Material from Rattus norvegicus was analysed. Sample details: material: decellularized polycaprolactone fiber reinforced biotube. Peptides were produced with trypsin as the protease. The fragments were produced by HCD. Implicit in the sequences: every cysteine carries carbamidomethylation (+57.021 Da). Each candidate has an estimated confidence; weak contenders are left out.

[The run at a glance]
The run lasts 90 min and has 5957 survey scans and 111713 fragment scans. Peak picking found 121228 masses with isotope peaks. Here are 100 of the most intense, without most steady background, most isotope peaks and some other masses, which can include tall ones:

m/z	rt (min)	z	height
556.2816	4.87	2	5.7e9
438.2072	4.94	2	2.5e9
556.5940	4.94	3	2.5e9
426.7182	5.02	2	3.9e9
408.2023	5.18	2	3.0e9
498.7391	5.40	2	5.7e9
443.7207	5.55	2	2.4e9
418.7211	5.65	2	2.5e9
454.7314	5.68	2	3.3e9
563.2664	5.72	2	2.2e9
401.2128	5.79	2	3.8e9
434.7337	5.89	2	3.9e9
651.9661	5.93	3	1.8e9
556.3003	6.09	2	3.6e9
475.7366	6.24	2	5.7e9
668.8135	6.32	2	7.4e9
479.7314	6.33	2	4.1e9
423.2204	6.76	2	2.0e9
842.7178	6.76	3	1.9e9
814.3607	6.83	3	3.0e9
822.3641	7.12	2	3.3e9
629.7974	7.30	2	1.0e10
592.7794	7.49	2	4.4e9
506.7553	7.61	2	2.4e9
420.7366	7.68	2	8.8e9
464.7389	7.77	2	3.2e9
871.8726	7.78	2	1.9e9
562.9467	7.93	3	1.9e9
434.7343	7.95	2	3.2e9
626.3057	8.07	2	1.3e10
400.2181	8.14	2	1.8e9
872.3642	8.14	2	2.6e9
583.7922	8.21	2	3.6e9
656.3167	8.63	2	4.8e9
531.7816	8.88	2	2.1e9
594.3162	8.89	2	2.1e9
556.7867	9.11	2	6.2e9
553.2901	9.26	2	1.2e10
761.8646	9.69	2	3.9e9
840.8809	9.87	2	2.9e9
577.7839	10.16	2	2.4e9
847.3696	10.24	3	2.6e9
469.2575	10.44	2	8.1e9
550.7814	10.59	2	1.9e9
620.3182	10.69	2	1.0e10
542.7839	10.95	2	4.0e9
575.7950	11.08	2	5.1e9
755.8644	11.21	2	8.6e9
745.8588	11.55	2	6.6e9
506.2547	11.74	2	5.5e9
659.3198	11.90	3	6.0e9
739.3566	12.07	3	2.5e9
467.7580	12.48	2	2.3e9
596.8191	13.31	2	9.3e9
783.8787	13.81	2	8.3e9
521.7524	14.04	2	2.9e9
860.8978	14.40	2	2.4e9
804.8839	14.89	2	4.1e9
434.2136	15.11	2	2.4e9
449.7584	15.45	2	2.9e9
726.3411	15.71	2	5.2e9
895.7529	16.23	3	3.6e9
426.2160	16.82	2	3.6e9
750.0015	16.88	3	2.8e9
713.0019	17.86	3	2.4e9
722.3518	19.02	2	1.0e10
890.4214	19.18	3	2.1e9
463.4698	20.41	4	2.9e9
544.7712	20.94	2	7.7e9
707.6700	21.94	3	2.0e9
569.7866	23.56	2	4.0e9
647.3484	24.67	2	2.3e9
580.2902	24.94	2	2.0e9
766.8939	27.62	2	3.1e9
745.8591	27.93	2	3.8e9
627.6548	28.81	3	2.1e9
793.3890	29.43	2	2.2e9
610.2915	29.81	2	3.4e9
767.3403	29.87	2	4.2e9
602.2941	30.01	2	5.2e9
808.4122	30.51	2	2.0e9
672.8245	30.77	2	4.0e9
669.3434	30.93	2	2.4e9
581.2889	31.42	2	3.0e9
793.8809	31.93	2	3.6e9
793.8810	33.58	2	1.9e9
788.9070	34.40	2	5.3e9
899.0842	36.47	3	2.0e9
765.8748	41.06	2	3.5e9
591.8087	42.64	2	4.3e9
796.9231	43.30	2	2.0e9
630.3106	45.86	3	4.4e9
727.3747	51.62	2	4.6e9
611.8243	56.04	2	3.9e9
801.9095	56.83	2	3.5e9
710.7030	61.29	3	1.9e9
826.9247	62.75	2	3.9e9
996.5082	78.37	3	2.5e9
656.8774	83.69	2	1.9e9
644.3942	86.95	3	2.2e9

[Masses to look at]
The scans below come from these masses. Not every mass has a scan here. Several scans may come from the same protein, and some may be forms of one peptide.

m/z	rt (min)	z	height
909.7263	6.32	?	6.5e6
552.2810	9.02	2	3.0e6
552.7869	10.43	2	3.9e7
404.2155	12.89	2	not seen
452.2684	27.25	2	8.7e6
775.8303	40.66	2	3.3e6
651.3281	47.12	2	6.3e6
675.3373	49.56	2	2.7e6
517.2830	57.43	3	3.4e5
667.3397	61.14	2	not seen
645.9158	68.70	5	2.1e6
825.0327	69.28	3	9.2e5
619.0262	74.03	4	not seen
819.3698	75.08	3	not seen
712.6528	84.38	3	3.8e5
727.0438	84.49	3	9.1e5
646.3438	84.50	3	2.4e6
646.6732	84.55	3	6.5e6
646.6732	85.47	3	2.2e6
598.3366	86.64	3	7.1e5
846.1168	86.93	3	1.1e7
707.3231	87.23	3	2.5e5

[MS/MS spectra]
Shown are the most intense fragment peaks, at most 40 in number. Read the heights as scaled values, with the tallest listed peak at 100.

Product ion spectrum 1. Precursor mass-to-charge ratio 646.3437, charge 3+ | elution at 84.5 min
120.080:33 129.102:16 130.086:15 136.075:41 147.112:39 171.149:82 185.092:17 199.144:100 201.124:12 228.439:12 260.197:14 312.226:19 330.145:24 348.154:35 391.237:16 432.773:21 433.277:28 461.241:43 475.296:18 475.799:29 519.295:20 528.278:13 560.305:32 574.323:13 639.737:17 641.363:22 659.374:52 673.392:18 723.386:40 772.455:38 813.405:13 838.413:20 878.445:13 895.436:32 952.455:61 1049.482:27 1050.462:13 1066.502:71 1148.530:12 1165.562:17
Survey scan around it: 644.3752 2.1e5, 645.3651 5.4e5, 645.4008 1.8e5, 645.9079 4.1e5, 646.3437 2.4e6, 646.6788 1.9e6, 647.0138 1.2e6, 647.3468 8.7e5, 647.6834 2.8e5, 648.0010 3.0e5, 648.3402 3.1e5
Proposed sequence: VVLPSYLVNGGDGFQMIK
Probability: 0.99
Ions assigned:
120.080 33 F immonium
129.102 16 y1-H2O
130.086 15 y1-NH3
136.075 41 Y immonium
147.112 39 y1
171.149 82 a2
185.092 17 int(PS)
199.144 100 b2
201.124 12 none
228.439 12 none
260.197 14 y2
312.226 19 b3
330.145 24 int(PSY-H2O)
348.154 35 int(PSY)
391.237 16 y3
432.773 21 none
433.277 28 none
461.241 43 int(LPSY)
475.296 18 none
475.799 29 none
519.295 20 y4
528.278 13 none
560.305 32 int(PSYLV)
574.323 13 none
639.737 17 none
641.363 22 b6-H2O
659.374 52 b6
673.392 18 none
723.386 40 y6
772.455 38 b7
813.405 13 y15++
838.413 20 y7
878.445 13 none
895.436 32 y8
952.455 61 y9
1049.482 27 y10-NH3
1050.462 13 none
1066.502 71 y10
1148.530 12 y11-NH3
1165.562 17 y11

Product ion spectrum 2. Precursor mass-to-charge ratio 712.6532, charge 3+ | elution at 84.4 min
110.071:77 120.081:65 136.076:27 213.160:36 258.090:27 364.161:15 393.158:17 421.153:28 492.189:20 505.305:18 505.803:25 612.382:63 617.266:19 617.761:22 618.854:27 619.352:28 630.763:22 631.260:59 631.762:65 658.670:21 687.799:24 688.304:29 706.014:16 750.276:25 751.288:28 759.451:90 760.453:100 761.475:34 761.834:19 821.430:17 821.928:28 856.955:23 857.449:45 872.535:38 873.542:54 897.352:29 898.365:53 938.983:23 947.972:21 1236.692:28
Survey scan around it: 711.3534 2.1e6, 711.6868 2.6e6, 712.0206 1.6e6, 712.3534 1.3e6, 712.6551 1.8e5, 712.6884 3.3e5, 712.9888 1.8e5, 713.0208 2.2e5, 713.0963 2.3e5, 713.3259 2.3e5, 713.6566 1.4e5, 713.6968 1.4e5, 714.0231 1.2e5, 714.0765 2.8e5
Proposed sequence: GPDDLLLGM(ox)FYDTDDASFK
Probability: 0.60
Ions assigned:
110.071 77 none
120.081 65 F immonium
136.076 27 Y immonium
213.160 36 none
258.090 27 none
364.161 15 none
393.158 17 none
421.153 28 none
492.189 20 none
505.305 18 none
505.803 25 none
612.382 63 none
617.266 19 none
617.761 22 none
618.854 27 none
619.352 28 none
630.763 22 none
631.260 59 none
631.762 65 none
658.670 21 none
687.799 24 none
688.304 29 none
706.014 16 none
750.276 25 none
751.288 28 none
759.451 90 none
760.453 100 none
761.475 34 none
761.834 19 none
821.430 17 none
821.928 28 none
856.955 23 none
857.449 45 none
872.535 38 none
873.542 54 none
897.352 29 none
898.365 53 y8
938.983 23 none
947.972 21 none
1236.692 28 none

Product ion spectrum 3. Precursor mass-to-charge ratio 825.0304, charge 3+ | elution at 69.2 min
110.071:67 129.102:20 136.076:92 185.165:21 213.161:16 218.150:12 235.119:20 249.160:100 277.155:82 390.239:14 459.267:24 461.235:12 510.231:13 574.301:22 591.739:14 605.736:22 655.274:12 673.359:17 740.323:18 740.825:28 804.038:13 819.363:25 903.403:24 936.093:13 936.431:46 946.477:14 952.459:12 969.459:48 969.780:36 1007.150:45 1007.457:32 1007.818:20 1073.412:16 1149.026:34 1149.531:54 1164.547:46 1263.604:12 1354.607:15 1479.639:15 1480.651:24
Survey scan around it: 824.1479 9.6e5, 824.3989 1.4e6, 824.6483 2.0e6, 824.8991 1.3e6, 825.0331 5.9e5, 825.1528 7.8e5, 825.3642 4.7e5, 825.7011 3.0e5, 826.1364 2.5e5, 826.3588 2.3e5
Proposed sequence: HPDEM(ox)FWNHVSMCIVN(deam)GGGIR
Probability: 0.75
Other possibilities: HPDEMFW(ox)NHVSMCIVN(deam)GGGIR (0.10)
The site of the modification is ambiguous.
Ions assigned, taking the likeliest candidate:
110.071 67 H immonium
129.102 20 none
136.076 92 none
185.165 21 none
213.161 16 none
218.150 12 none
235.119 20 b2
249.160 100 none
277.155 82 none
390.239 14 none
459.267 24 y5
461.235 12 none
510.231 13 none
574.301 22 none
591.739 14 none
605.736 22 b9++
655.274 12 b10++
673.359 17 y7
740.323 18 none
740.825 28 none
804.038 13 none
819.363 25 prec-NH3+++
903.403 24 none
936.093 13 none
936.431 46 none
946.477 14 y9
952.459 12 none
969.459 48 none
969.780 36 none
1007.150 45 none
1007.457 32 none
1007.818 20 none
1073.412 16 b8
1149.026 34 none
1149.531 54 none
1164.547 46 y11
1263.604 12 y12
1354.607 15 none
1479.639 15 none
1480.651 24 none

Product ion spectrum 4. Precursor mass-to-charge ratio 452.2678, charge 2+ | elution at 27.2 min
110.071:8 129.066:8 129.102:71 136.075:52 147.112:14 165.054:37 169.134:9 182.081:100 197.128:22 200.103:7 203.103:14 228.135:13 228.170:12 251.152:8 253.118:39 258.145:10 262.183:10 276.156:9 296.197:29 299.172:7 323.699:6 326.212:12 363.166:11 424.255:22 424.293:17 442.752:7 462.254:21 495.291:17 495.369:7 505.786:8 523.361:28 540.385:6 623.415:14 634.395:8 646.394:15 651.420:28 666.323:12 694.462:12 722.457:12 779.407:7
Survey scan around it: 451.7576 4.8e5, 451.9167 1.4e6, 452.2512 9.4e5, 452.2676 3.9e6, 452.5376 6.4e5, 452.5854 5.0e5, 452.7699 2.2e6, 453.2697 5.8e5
Proposed sequence: KVPVVQAY
Probability: 0.99
Ions assigned:
110.071 8 none
129.066 8 none
129.102 71 none
136.075 52 Y immonium
147.112 14 none
165.054 37 none
169.134 9 int(VP-CO)
182.081 100 y1
197.128 22 int(VP)
200.103 7 int(QA)
203.103 14 none
228.135 13 int(VQ)
228.170 12 b2
251.152 8 none
253.118 39 y2
258.145 10 none
262.183 10 b5++
276.156 9 none
296.197 29 int(VPV)
299.172 7 int(VQA)
323.699 6 none
326.212 12 b6++
363.166 11 y3-H2O
424.255 22 int(PVVQ)
424.293 17 b4
442.752 7 none
462.254 21 none
495.291 17 int(PVVQA)
495.369 7 a5
505.786 8 none
523.361 28 b5
540.385 6 none
623.415 14 none
634.395 8 b6-NH3
646.394 15 none
651.420 28 b6
666.323 12 none
694.462 12 a7
722.457 12 b7
779.407 7 none

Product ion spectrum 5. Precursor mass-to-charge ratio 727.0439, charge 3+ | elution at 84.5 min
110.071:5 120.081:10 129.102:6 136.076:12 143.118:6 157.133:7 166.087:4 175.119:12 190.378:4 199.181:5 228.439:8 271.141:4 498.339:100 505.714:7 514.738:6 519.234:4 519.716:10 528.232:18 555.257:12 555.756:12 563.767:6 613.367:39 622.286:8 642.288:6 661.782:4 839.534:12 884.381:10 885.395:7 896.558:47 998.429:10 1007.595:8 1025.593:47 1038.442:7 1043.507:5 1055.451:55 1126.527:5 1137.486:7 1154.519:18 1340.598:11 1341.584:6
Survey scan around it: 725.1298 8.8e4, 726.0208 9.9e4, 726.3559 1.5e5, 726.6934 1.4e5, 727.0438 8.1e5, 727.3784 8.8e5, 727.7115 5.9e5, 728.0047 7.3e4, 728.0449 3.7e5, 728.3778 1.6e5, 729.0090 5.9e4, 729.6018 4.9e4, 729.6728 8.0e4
Proposed sequence: ALGNHEFDNGVEGLIDPLLR
Probability: 0.99
Ions assigned:
110.071 5 H immonium
120.081 10 F immonium
129.102 6 none
136.076 12 none
143.118 6 none
157.133 7 a2
166.087 4 none
175.119 12 y1
190.378 4 none
199.181 5 none
228.439 8 none
271.141 4 int(NGV)
498.339 100 y4
505.714 7 none
514.738 6 none
519.234 4 b10-H2O++
519.716 10 b10-NH3++
528.232 18 b10++
555.257 12 none
555.756 12 none
563.767 6 none
613.367 39 y5
622.286 8 b6
642.288 6 b12++
661.782 4 b13-H2O++
839.534 12 y7
884.381 10 b8
885.395 7 none
896.558 47 y8
998.429 10 b9
1007.595 8 y9-H2O
1025.593 47 y9
1038.442 7 b10-NH3
1043.507 5 none
1055.451 55 b10
1126.527 5 a11
1137.486 7 b11-NH3
1154.519 18 b11
1340.598 11 b13
1341.584 6 none

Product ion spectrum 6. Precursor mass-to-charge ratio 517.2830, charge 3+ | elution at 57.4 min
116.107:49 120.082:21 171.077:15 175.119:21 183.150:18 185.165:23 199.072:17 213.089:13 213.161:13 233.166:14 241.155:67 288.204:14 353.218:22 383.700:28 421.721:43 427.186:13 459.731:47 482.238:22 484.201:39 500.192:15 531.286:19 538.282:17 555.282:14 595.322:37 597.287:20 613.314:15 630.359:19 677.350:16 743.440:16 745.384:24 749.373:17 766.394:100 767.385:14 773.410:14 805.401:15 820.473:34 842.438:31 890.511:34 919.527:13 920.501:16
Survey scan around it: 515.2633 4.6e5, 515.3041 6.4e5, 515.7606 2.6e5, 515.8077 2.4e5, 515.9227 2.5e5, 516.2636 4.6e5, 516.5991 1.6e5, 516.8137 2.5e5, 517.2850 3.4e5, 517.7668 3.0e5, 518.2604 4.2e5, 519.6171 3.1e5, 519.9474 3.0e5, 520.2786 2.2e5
Proposed sequence: SSHVALIPDVDQIR
Probability: 0.99
Ions assigned:
116.107 49 none
120.082 21 none
171.077 15 none
175.119 21 y1
183.150 18 none
185.165 23 none
199.072 17 none
213.089 13 none
213.161 13 none
233.166 14 none
241.155 67 none
288.204 14 y2
353.218 22 none
383.700 28 none
421.721 43 y7++
427.186 13 int(PDVD)
459.731 47 none
482.238 22 b5
484.201 39 none
500.192 15 none
531.286 19 y4
538.282 17 none
555.282 14 none
595.322 37 b6
597.287 20 none
613.314 15 none
630.359 19 y5
677.350 16 none
743.440 16 none
745.384 24 y6
749.373 17 none
766.394 100 none
767.385 14 none
773.410 14 none
805.401 15 none
820.473 34 none
842.438 31 y7
890.511 34 none
919.527 13 none
920.501 16 none

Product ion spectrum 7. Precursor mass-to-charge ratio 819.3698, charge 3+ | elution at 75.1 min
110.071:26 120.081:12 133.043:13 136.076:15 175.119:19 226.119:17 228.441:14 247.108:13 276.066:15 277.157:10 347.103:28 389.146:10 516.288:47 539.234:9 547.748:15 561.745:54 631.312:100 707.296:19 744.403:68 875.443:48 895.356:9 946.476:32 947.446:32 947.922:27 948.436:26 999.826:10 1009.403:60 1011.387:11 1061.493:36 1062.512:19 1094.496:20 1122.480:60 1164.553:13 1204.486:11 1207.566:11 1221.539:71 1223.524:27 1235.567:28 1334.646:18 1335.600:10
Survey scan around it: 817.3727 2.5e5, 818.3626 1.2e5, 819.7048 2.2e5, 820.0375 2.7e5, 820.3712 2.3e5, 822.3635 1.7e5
Proposed sequence: FRECNMGNLICDAMIN(deam)NNLR
Probability: 0.95
Ions assigned:
110.071 26 none
120.081 12 F immonium
133.043 13 C(cam) immonium
136.076 15 none
175.119 19 y1
226.119 17 none
228.441 14 none
247.108 13 none
276.066 15 int(CD)
277.157 10 none
347.103 28 int(CDA)
389.146 10 int(ICD)
516.288 47 y4
539.234 9 none
547.748 15 none
561.745 54 b9++
631.312 100 y5
707.296 19 b5
744.403 68 y6
875.443 48 y7
895.356 9 b7
946.476 32 y8
947.446 32 none
947.922 27 none
948.436 26 none
999.826 10 none
1009.403 60 b8
1011.387 11 none
1061.493 36 y9
1062.512 19 none
1094.496 20 none
1122.480 60 b9
1164.553 13 none
1204.486 11 none
1207.566 11 a10
1221.539 71 y10
1223.524 27 none
1235.567 28 b10
1334.646 18 none
1335.600 10 none

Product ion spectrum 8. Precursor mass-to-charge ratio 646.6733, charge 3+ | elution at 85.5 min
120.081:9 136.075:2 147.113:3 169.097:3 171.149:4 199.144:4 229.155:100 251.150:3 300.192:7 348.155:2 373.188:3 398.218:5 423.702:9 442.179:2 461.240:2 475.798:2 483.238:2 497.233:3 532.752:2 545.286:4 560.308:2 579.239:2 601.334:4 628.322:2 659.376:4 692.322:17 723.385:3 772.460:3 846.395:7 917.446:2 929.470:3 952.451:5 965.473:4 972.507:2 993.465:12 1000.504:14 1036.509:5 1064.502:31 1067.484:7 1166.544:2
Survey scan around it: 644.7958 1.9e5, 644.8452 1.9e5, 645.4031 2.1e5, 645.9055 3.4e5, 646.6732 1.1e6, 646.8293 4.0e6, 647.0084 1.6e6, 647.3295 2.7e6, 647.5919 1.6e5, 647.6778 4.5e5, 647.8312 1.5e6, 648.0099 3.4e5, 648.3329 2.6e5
Against scan 1, the neutral mass is about 0.99 Da heavier. Shared peaks include that scan's b2, b6, b7, y1, y6 and y9. Moved by the same mass: that scan's y10 to 1067.484, y11 to 1166.544.
Proposed sequence: VVLPSYLVN(deam)GGDGFQMIK
Probability: 0.75
Ions assigned:
120.081 9 F immonium
136.075 2 Y immonium
147.113 3 y1
169.097 3 none
171.149 4 a2
199.144 4 b2
229.155 100 none
251.150 3 none
300.192 7 none
348.155 2 none
373.188 3 none
398.218 5 none
423.702 9 none
442.179 2 none
461.240 2 none
475.798 2 none
483.238 2 none
497.233 3 none
532.752 2 none
545.286 4 none
560.308 2 none
579.239 2 none
601.334 4 none
628.322 2 none
659.376 4 b6
692.322 17 none
723.385 3 y6
772.460 3 b7
846.395 7 none
917.446 2 none
929.470 3 none
952.451 5 y9
965.473 4 none
972.507 2 none
993.465 12 none
1000.504 14 none
1036.509 5 none
1064.502 31 none
1067.484 7 y10
1166.544 2 y11

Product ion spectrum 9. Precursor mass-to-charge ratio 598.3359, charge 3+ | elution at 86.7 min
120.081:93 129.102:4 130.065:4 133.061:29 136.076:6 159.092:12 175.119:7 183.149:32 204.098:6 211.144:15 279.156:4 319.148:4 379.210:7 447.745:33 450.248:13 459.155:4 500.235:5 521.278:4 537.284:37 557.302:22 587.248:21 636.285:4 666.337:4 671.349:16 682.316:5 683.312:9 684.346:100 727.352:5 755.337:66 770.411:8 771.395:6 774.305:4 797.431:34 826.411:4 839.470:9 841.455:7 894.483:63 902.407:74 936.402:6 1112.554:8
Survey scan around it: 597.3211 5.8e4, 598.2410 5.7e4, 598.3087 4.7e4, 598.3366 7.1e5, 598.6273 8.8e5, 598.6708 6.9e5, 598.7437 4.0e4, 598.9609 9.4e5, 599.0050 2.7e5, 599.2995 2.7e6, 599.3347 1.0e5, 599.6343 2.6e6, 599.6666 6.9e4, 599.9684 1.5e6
Proposed sequence: LDLQQIGALAVNPLGDR
Probability: 0.90
Ions assigned:
120.081 93 none
129.102 4 none
130.065 4 none
133.061 29 none
136.076 6 none
159.092 12 none
175.119 7 y1
183.149 32 none
204.098 6 none
211.144 15 none
279.156 4 y5++
319.148 4 none
379.210 7 none
447.745 33 none
450.248 13 none
459.155 4 none
500.235 5 none
521.278 4 none
537.284 37 none
557.302 22 y5
587.248 21 none
636.285 4 none
666.337 4 none
671.349 16 y6
682.316 5 none
683.312 9 none
684.346 100 none
727.352 5 none
755.337 66 none
770.411 8 y7
771.395 6 none
774.305 4 none
797.431 34 none
826.411 4 none
839.470 9 b8
841.455 7 y8
894.483 63 none
902.407 74 none
936.402 6 none
1112.554 8 none

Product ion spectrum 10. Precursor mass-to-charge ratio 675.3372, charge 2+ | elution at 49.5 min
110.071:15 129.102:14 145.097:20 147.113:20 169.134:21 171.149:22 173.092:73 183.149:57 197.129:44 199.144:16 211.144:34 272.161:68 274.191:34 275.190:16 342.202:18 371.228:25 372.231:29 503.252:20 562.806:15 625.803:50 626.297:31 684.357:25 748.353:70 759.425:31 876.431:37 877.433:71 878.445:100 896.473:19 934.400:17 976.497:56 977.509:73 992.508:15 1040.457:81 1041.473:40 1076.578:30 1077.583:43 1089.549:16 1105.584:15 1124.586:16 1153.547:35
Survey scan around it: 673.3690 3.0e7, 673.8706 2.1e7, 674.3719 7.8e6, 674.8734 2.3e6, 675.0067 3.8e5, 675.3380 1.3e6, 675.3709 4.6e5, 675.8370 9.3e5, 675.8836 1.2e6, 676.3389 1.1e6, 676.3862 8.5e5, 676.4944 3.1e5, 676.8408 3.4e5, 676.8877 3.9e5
Proposed sequence: VPIYEPLEM(ox)DK
Probability: 0.99
Ions assigned:
110.071 15 none
129.102 14 y1-H2O
145.097 20 none
147.113 20 y1
169.134 21 a2
171.149 22 none
173.092 73 none
183.149 57 none
197.129 44 b2
199.144 16 none
211.144 34 none
272.161 68 none
274.191 34 none
275.190 16 none
342.202 18 none
371.228 25 none
372.231 29 none
503.252 20 int(PIYE)
562.806 15 none
625.803 50 y10++
626.297 31 none
684.357 25 y6-CH4SO
748.353 70 y6
759.425 31 none
876.431 37 none
877.433 71 none
878.445 100 none
896.473 19 none
934.400 17 none
976.497 56 none
977.509 73 none
992.508 15 none
1040.457 81 y8
1041.473 40 none
1076.578 30 none
1077.583 43 none
1089.549 16 y9-CH4SO
1105.584 15 none
1124.586 16 none
1153.547 35 y9

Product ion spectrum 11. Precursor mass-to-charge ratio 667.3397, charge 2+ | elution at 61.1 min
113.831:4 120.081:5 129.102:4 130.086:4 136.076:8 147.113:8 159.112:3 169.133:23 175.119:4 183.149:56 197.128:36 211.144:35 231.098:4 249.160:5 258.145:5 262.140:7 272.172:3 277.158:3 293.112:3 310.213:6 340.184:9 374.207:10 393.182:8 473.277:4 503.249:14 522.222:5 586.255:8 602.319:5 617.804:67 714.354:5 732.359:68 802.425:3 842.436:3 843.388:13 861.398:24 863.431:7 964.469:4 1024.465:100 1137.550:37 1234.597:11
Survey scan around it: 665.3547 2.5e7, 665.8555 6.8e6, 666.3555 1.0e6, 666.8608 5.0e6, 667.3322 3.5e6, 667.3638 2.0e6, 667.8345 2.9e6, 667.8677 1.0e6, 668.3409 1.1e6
Against scan 10, this peptide measures about 16.00 Da lighter. The peaks in common include scan 10's b2 and y1. Shifted by that mass, divided by the ion's charge: that scan's y6 to 732.359, y8 to 1024.465, y9 to 1137.550, y10++ to 617.804.
Proposed sequence: VPIYEPLEMDK
Probability: 0.99
Ions assigned:
113.831 4 none
120.081 5 none
129.102 4 y1-H2O
130.086 4 y1-NH3
136.076 8 Y immonium
147.113 8 y1
159.112 3 none
169.133 23 a2
175.119 4 none
183.149 56 int(PI-CO)
197.128 36 b2
211.144 35 int(PI)
231.098 4 none
249.160 5 none
258.145 5 none
262.140 7 y2
272.172 3 none
277.158 3 none
293.112 3 int(YE)
310.213 6 b3
340.184 9 int(EPL)
374.207 10 int(PIY)
393.182 8 y3
473.277 4 b4
503.249 14 int(PIYE)
522.222 5 y4
586.255 8 int(PLEMD)
602.319 5 b5
617.804 67 y10++
714.354 5 y6-H2O
732.359 68 y6
802.425 3 none
842.436 3 none
843.388 13 y7-H2O
861.398 24 y7
863.431 7 none
964.469 4 none
1024.465 100 y8
1137.550 37 y9
1234.597 11 y10

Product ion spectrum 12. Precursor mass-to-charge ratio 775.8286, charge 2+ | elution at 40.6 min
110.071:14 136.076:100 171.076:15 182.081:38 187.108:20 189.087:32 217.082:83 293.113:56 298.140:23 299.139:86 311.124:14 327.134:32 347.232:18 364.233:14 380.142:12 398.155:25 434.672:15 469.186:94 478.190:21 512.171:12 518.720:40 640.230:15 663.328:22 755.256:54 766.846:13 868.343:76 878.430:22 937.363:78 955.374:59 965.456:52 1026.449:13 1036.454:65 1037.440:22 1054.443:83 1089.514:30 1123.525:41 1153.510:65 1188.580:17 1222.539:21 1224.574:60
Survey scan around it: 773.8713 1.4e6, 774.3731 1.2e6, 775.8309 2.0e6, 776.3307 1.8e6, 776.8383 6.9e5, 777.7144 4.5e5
Proposed sequence: HDSGDQDISVVSEY
Probability: 0.90
Ions assigned:
110.071 14 H immonium
136.076 100 Y immonium
171.076 15 none
182.081 38 y1
187.108 20 int(SV)
189.087 32 int(SE-CO)
217.082 83 int(SE)
293.113 56 y2-H2O
298.140 23 none
299.139 86 none
311.124 14 y2
327.134 32 none
347.232 18 none
364.233 14 none
380.142 12 y3-H2O
398.155 25 y3
434.672 15 b8++
469.186 94 b9-H2O++
478.190 21 b9++
512.171 12 b5
518.720 40 b10-H2O++
640.230 15 b6
663.328 22 none
755.256 54 b7
766.846 13 none
868.343 76 b8
878.430 22 none
937.363 78 b9-H2O
955.374 59 b9
965.456 52 none
1026.449 13 a10
1036.454 65 none
1037.440 22 none
1054.443 83 b10
1089.514 30 none
1123.525 41 none
1153.510 65 b11
1188.580 17 none
1222.539 21 b12-H2O
1224.574 60 none

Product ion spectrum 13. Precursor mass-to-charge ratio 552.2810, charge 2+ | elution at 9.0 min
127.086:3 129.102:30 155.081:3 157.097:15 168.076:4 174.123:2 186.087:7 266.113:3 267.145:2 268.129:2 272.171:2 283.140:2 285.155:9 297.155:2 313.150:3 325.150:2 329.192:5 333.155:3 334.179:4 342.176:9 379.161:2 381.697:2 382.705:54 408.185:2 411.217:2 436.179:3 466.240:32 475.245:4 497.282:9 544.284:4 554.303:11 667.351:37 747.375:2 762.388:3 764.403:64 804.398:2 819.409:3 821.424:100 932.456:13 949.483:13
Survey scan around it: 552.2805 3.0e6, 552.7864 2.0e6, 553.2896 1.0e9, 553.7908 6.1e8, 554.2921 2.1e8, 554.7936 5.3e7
Proposed sequence: QGVGPGTFANR
Probability: 0.70
Ions assigned:
127.086 3 none
129.102 30 none
155.081 3 none
157.097 15 none
168.076 4 b2-H2O
174.123 2 none
186.087 7 b2
266.113 3 none
267.145 2 b3-H2O
268.129 2 b3-NH3
272.171 2 none
283.140 2 none
285.155 9 b3
297.155 2 none
313.150 3 none
325.150 2 b4-NH3
329.192 5 none
333.155 3 none
334.179 4 none
342.176 9 b4
379.161 2 none
381.697 2 y7++
382.705 54 none
408.185 2 none
411.217 2 none
436.179 3 none
466.240 32 none
475.245 4 none
497.282 9 none
544.284 4 none
554.303 11 none
667.351 37 none
747.375 2 none
762.388 3 y7
764.403 64 none
804.398 2 none
819.409 3 y8
821.424 100 none
932.456 13 none
949.483 13 none

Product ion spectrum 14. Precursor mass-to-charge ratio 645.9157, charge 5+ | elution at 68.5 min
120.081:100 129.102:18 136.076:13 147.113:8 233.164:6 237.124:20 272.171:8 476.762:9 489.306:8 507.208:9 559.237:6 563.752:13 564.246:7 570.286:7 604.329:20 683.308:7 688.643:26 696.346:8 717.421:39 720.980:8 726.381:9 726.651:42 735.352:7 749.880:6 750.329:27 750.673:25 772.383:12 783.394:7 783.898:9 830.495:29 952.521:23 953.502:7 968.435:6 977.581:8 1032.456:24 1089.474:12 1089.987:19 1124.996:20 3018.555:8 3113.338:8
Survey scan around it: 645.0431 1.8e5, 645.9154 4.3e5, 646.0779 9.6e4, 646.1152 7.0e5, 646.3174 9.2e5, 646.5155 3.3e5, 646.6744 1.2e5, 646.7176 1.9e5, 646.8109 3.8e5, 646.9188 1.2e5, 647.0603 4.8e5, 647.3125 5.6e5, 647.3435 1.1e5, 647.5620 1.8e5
Proposed sequence: KQCTDHGADLVSIHNEEENAFILDTLQK
Probability: 0.90
Ions assigned:
120.081 100 b2-H2O++
129.102 18 y1-H2O
136.076 13 none
147.113 8 y1
233.164 6 none
237.124 20 none
272.171 8 none
476.762 9 none
489.306 8 y4
507.208 9 b9++
559.237 6 none
563.752 13 b10++
564.246 7 none
570.286 7 none
604.329 20 y5
683.308 7 none
688.643 26 b18+++
696.346 8 none
717.421 39 y6
720.980 8 none
726.381 9 none
726.651 42 b19+++
735.352 7 none
749.880 6 none
750.329 27 b20+++
750.673 25 none
772.383 12 none
783.394 7 none
783.898 9 none
830.495 29 y7
952.521 23 none
953.502 7 none
968.435 6 none
977.581 8 y8
1032.456 24 b18++
1089.474 12 b19++
1089.987 19 none
1124.996 20 b20++
3018.555 8 none
3113.338 8 none

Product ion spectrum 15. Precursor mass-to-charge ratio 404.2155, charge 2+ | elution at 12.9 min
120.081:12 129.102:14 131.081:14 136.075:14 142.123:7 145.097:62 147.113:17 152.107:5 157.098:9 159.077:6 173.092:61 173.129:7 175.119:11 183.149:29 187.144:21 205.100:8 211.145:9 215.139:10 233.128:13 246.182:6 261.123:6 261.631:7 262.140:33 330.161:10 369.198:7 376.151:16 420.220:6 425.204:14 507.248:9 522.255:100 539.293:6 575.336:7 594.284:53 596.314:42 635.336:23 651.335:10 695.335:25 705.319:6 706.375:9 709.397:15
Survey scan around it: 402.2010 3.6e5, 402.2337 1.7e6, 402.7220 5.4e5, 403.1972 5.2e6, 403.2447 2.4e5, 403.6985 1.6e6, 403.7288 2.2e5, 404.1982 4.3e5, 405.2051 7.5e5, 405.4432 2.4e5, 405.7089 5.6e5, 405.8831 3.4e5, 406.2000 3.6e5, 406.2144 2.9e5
Proposed sequence: TAIPYDK
Probability: 0.99
Ions assigned:
120.081 12 none
129.102 14 y1-H2O
131.081 14 none
136.075 14 Y immonium
142.123 7 none
145.097 62 a2
147.113 17 y1
152.107 5 none
157.098 9 none
159.077 6 none
173.092 61 b2
173.129 7 none
175.119 11 none
183.149 29 int(IP-CO)
187.144 21 none
205.100 8 none
211.145 9 int(IP)
215.139 10 none
233.128 13 int(PY-CO)
246.182 6 none
261.123 6 int(PY)
261.631 7 y4++
262.140 33 y2
330.161 10 none
369.198 7 none
376.151 16 int(PYD)
420.220 6 none
425.204 14 y3
507.248 9 none
522.255 100 y4
539.293 6 none
575.336 7 none
594.284 53 none
596.314 42 none
635.336 23 y5
651.335 10 none
695.335 25 none
705.319 6 none
706.375 9 y6
709.397 15 none

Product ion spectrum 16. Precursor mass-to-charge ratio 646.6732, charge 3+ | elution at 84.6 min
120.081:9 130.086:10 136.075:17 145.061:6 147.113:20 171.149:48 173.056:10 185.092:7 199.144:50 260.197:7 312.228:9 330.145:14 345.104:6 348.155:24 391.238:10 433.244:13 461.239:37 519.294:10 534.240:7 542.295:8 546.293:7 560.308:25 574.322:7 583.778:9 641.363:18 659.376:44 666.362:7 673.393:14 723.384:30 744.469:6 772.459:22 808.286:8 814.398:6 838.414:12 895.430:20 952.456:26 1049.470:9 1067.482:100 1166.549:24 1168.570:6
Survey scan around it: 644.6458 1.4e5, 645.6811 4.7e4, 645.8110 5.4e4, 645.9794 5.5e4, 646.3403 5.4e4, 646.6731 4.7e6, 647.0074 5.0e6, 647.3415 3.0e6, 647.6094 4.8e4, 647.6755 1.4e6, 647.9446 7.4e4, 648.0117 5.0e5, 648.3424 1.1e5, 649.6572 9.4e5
Against scan 1, this peptide measures about 0.99 Da heavier. The peaks in common include that scan's y1, y2, y3, y4, y6, y7, y8 and y9. Shifted by that mass: that scan's y10 to 1067.482, y11 to 1166.549.
Proposed sequence: VVLPSYLVN(deam)GGDGFQMIK
Probability: 0.99
Ions assigned:
120.081 9 F immonium
130.086 10 y1-NH3
136.075 17 Y immonium
145.061 6 int(N(deam)G-CO)
147.113 20 y1
171.149 48 a2
173.056 10 int(N(deam)G)
185.092 7 int(PS)
199.144 50 b2
260.197 7 y2
312.228 9 b3
330.145 14 int(PSY-H2O)
345.104 6 int(N(deam)GGD)
348.155 24 int(PSY)
391.238 10 y3
433.244 13 none
461.239 37 int(LPSY)
519.294 10 y4
534.240 7 y10++
542.295 8 none
546.293 7 none
560.308 25 int(PSYLV)
574.322 7 none
583.778 9 y11++
641.363 18 b6-H2O
659.376 44 b6
666.362 7 y5
673.393 14 none
723.384 30 y6
744.469 6 a7
772.459 22 b7
808.286 8 none
814.398 6 none
838.414 12 y7
895.430 20 y8
952.456 26 y9
1049.470 9 y10-H2O
1067.482 100 y10
1166.549 24 y11
1168.570 6 none

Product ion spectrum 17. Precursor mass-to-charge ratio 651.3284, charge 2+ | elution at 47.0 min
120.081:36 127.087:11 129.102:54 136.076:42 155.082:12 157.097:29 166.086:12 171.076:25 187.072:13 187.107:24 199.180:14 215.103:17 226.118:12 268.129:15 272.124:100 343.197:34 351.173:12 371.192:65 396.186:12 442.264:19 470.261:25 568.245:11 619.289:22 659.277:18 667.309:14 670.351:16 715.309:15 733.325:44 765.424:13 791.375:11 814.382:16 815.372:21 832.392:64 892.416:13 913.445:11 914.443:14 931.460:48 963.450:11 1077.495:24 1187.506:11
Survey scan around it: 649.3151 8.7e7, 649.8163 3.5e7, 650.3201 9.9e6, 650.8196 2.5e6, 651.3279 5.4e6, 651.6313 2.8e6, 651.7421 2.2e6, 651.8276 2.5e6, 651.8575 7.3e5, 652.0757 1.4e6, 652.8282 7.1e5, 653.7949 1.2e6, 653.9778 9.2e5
Proposed sequence: GVDVVVGGHTNTF
Probability: 0.99
Ions assigned:
120.081 36 F immonium
127.087 11 none
129.102 54 a2
136.076 42 none
155.082 12 none
157.097 29 b2
166.086 12 y1
171.076 25 none
187.072 13 none
187.107 24 int(VD-CO)
199.180 14 none
215.103 17 int(VD)
226.118 12 none
268.129 15 none
272.124 100 b3
343.197 34 a4
351.173 12 none
371.192 65 b4
396.186 12 none
442.264 19 a5
470.261 25 b5
568.245 11 none
619.289 22 y5
659.277 18 y6-NH3
667.309 14 none
670.351 16 none
715.309 15 y7-H2O
733.325 44 y7
765.424 13 none
791.375 11 none
814.382 16 y8-H2O
815.372 21 y8-NH3
832.392 64 y8
892.416 13 none
913.445 11 y9-H2O
914.443 14 y9-NH3
931.460 48 y9
963.450 11 none
1077.495 24 none
1187.506 11 none

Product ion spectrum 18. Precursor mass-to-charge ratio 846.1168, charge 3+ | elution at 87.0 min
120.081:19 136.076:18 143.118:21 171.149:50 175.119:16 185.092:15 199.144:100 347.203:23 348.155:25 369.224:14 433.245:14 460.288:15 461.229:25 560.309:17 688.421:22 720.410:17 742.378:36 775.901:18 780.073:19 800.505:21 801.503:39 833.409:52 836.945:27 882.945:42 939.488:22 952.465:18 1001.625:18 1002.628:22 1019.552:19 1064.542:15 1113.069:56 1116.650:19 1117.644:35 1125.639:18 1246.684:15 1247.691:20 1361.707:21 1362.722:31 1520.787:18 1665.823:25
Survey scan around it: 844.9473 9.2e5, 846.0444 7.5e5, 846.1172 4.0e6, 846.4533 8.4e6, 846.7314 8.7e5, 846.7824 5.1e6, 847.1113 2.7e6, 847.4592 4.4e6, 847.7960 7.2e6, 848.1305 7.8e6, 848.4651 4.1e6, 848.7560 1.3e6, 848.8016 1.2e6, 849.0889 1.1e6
Compared with scan 16, the neutral mass is about 598.33 Da heavier. The peaks in common include scan 16's b2. Shifted by that mass, divided by the ion's charge: that scan's y4 to 1117.644 (y9 here), y10 to 1665.823 (y15 here), y10++ to 833.409 (y15++ here), y11++ to 882.945 (y16++ here).
Proposed sequence: VVLPSYLVN(deam)GGDGFQMIKDELLK
Probability: 0.90
Ions assigned:
120.081 19 F immonium
136.076 18 Y immonium
143.118 21 none
171.149 50 a2
175.119 16 none
185.092 15 int(PS)
199.144 100 b2
347.203 23 none
348.155 25 int(PSY)
369.224 14 none
433.245 14 none
460.288 15 none
461.229 25 none
560.309 17 int(PSYLV)
688.421 22 none
720.410 17 none
742.378 36 y20+++
775.901 18 y14++
780.073 19 y21+++
800.505 21 none
801.503 39 none
833.409 52 y15++
836.945 27 none
882.945 42 y16++
939.488 22 y17++
952.465 18 none
1001.625 18 none
1002.628 22 none
1019.552 19 none
1064.542 15 y19++
1113.069 56 y20++
1116.650 19 none
1117.644 35 y9
1125.639 18 none
1246.684 15 y10-H2O
1247.691 20 y10-NH3
1361.707 21 none
1362.722 31 none
1520.787 18 none
1665.823 25 y15

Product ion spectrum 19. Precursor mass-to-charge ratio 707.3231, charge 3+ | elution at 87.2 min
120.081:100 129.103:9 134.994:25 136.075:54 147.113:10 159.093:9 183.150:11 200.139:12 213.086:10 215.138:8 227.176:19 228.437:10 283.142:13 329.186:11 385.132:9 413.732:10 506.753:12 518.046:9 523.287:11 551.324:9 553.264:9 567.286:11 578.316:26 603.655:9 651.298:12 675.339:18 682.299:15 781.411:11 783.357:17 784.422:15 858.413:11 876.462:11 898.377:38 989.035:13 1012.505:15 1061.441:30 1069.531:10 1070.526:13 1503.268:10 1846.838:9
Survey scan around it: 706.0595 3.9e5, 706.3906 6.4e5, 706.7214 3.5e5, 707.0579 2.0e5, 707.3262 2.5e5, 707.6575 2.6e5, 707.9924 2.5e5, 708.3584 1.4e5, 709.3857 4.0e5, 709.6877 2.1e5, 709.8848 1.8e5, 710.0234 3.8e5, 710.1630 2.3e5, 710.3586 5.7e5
Proposed sequence: GPDDLLLGMFYDTDDASFK
Probability: 0.90
Ions assigned:
120.081 100 F immonium
129.103 9 y1-H2O
134.994 25 none
136.075 54 Y immonium
147.113 10 y1
159.093 9 none
183.150 11 none
200.139 12 none
213.086 10 int(PD)
215.138 8 none
227.176 19 int(LL)
228.437 10 none
283.142 13 none
329.186 11 none
385.132 9 b4
413.732 10 none
506.753 12 none
518.046 9 none
523.287 11 none
551.324 9 none
553.264 9 none
567.286 11 y5
578.316 26 none
603.655 9 none
651.298 12 none
675.339 18 none
682.299 15 y6
781.411 11 b8
783.357 17 y7
784.422 15 none
858.413 11 none
876.462 11 none
898.377 38 y8
989.035 13 none
1012.505 15 none
1061.441 30 y9
1069.531 10 none
1070.526 13 none
1503.268 10 none
1846.838 9 none

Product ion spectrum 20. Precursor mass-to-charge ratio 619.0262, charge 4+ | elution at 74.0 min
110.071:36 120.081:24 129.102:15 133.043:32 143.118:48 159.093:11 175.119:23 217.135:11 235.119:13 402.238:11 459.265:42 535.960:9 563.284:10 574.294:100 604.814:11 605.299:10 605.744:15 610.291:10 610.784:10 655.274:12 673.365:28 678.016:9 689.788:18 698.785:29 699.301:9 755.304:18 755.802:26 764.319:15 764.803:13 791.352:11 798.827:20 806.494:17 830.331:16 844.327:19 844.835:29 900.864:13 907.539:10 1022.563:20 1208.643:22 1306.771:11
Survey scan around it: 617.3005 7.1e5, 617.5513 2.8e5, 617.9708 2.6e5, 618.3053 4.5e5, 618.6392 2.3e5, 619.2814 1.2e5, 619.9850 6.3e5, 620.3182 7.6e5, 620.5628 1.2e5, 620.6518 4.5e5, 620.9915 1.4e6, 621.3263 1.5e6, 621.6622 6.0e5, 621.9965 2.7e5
Proposed sequence: HPDEM(ox)FWNHVSMCIVN(deam)GGGIR
Probability: 0.90
Ions assigned:
110.071 36 H immonium
120.081 24 F immonium
129.102 15 none
133.043 32 C(cam) immonium
143.118 48 none
159.093 11 W immonium
175.119 23 y1
217.135 11 none
235.119 13 b2
402.238 11 y4
459.265 42 y5
535.960 9 none
563.284 10 none
574.294 100 y6
604.814 11 none
605.299 10 none
605.744 15 b9++
610.291 10 none
610.784 10 none
655.274 12 b10++
673.365 28 y7
678.016 9 none
689.788 18 b11-H2O++
698.785 29 b11++
699.301 9 none
755.304 18 b12-H2O++
755.802 26 b12-NH3++
764.319 15 b12++
764.803 13 none
791.352 11 none
798.827 20 none
806.494 17 none
830.331 16 none
844.327 19 b13++
844.835 29 b13++ iso1
900.864 13 b14++
907.539 10 none
1022.563 20 none
1208.643 22 none
1306.771 11 none

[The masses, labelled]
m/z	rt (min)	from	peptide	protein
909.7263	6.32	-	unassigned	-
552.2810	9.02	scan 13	QGVGPGTFANR (uncertain)	-
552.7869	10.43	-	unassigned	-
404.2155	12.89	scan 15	TAIPYDK	Cd302
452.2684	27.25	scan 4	KVPVVQAY	Nt5e
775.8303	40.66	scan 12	HDSGDQDISVVSEY	Nt5e
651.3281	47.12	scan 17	GVDVVVGGHTNTF	Nt5e
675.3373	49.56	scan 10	VPIYEPLEM(ox)DK	Nt5e
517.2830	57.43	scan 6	SSHVALIPDVDQIR	Chp2
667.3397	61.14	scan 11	VPIYEPLEMDK	Nt5e
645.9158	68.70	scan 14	KQCTDHGADLVSIHNEEENAFILDTLQK	Cd302
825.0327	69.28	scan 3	HPDEM(ox)FWNHVSMCIVN(deam)GGGIR (site uncertain)	Nt5e
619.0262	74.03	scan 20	HPDEM(ox)FWNHVSMCIVN(deam)GGGIR	Nt5e
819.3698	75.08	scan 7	FRECNMGNLICDAMIN(deam)NNLR	Nt5e
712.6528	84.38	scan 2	GPDDLLLGM(ox)FYDTDDASFK (uncertain)	Cd302, if the peptide is right
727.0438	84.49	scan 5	ALGNHEFDNGVEGLIDPLLR	Nt5e
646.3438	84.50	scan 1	VVLPSYLVNGGDGFQMIK	Nt5e
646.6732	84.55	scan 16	VVLPSYLVN(deam)GGDGFQMIK	Nt5e
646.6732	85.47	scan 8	VVLPSYLVN(deam)GGDGFQMIK (uncertain)	Nt5e, if the peptide is right
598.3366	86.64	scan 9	LDLQQIGALAVNPLGDR	Chp2
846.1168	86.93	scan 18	VVLPSYLVN(deam)GGDGFQMIKDELLK	Nt5e
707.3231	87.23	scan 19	GPDDLLLGMFYDTDDASFK	Cd302

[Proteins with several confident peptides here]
- Scans 1, 3, 4, 5, 7, 10, 11, 12, 16, 17, 18 and 20: 9 peptides of 5'-nucleotidase (Nt5e, P21588). These scans cover residues 116-135, 237-249, 276-283, 357-397, 483-493 and 497-533 of its 576 residues. Scan 8 may belong here too.
- Scans 6 and 9: 2 peptides of Calcineurin B homologous protein 2 (Chp2, Q810D1). These scans cover residues 5-18 and 49-65 of its 196 residues.
- Scans 14, 15 and 19: 3 peptides of CD302 antigen (Cd302, Q5FVR3). These scans cover residues 52-79, 83-101 and 152-158 of its 228 residues. Scan 2 may belong here too.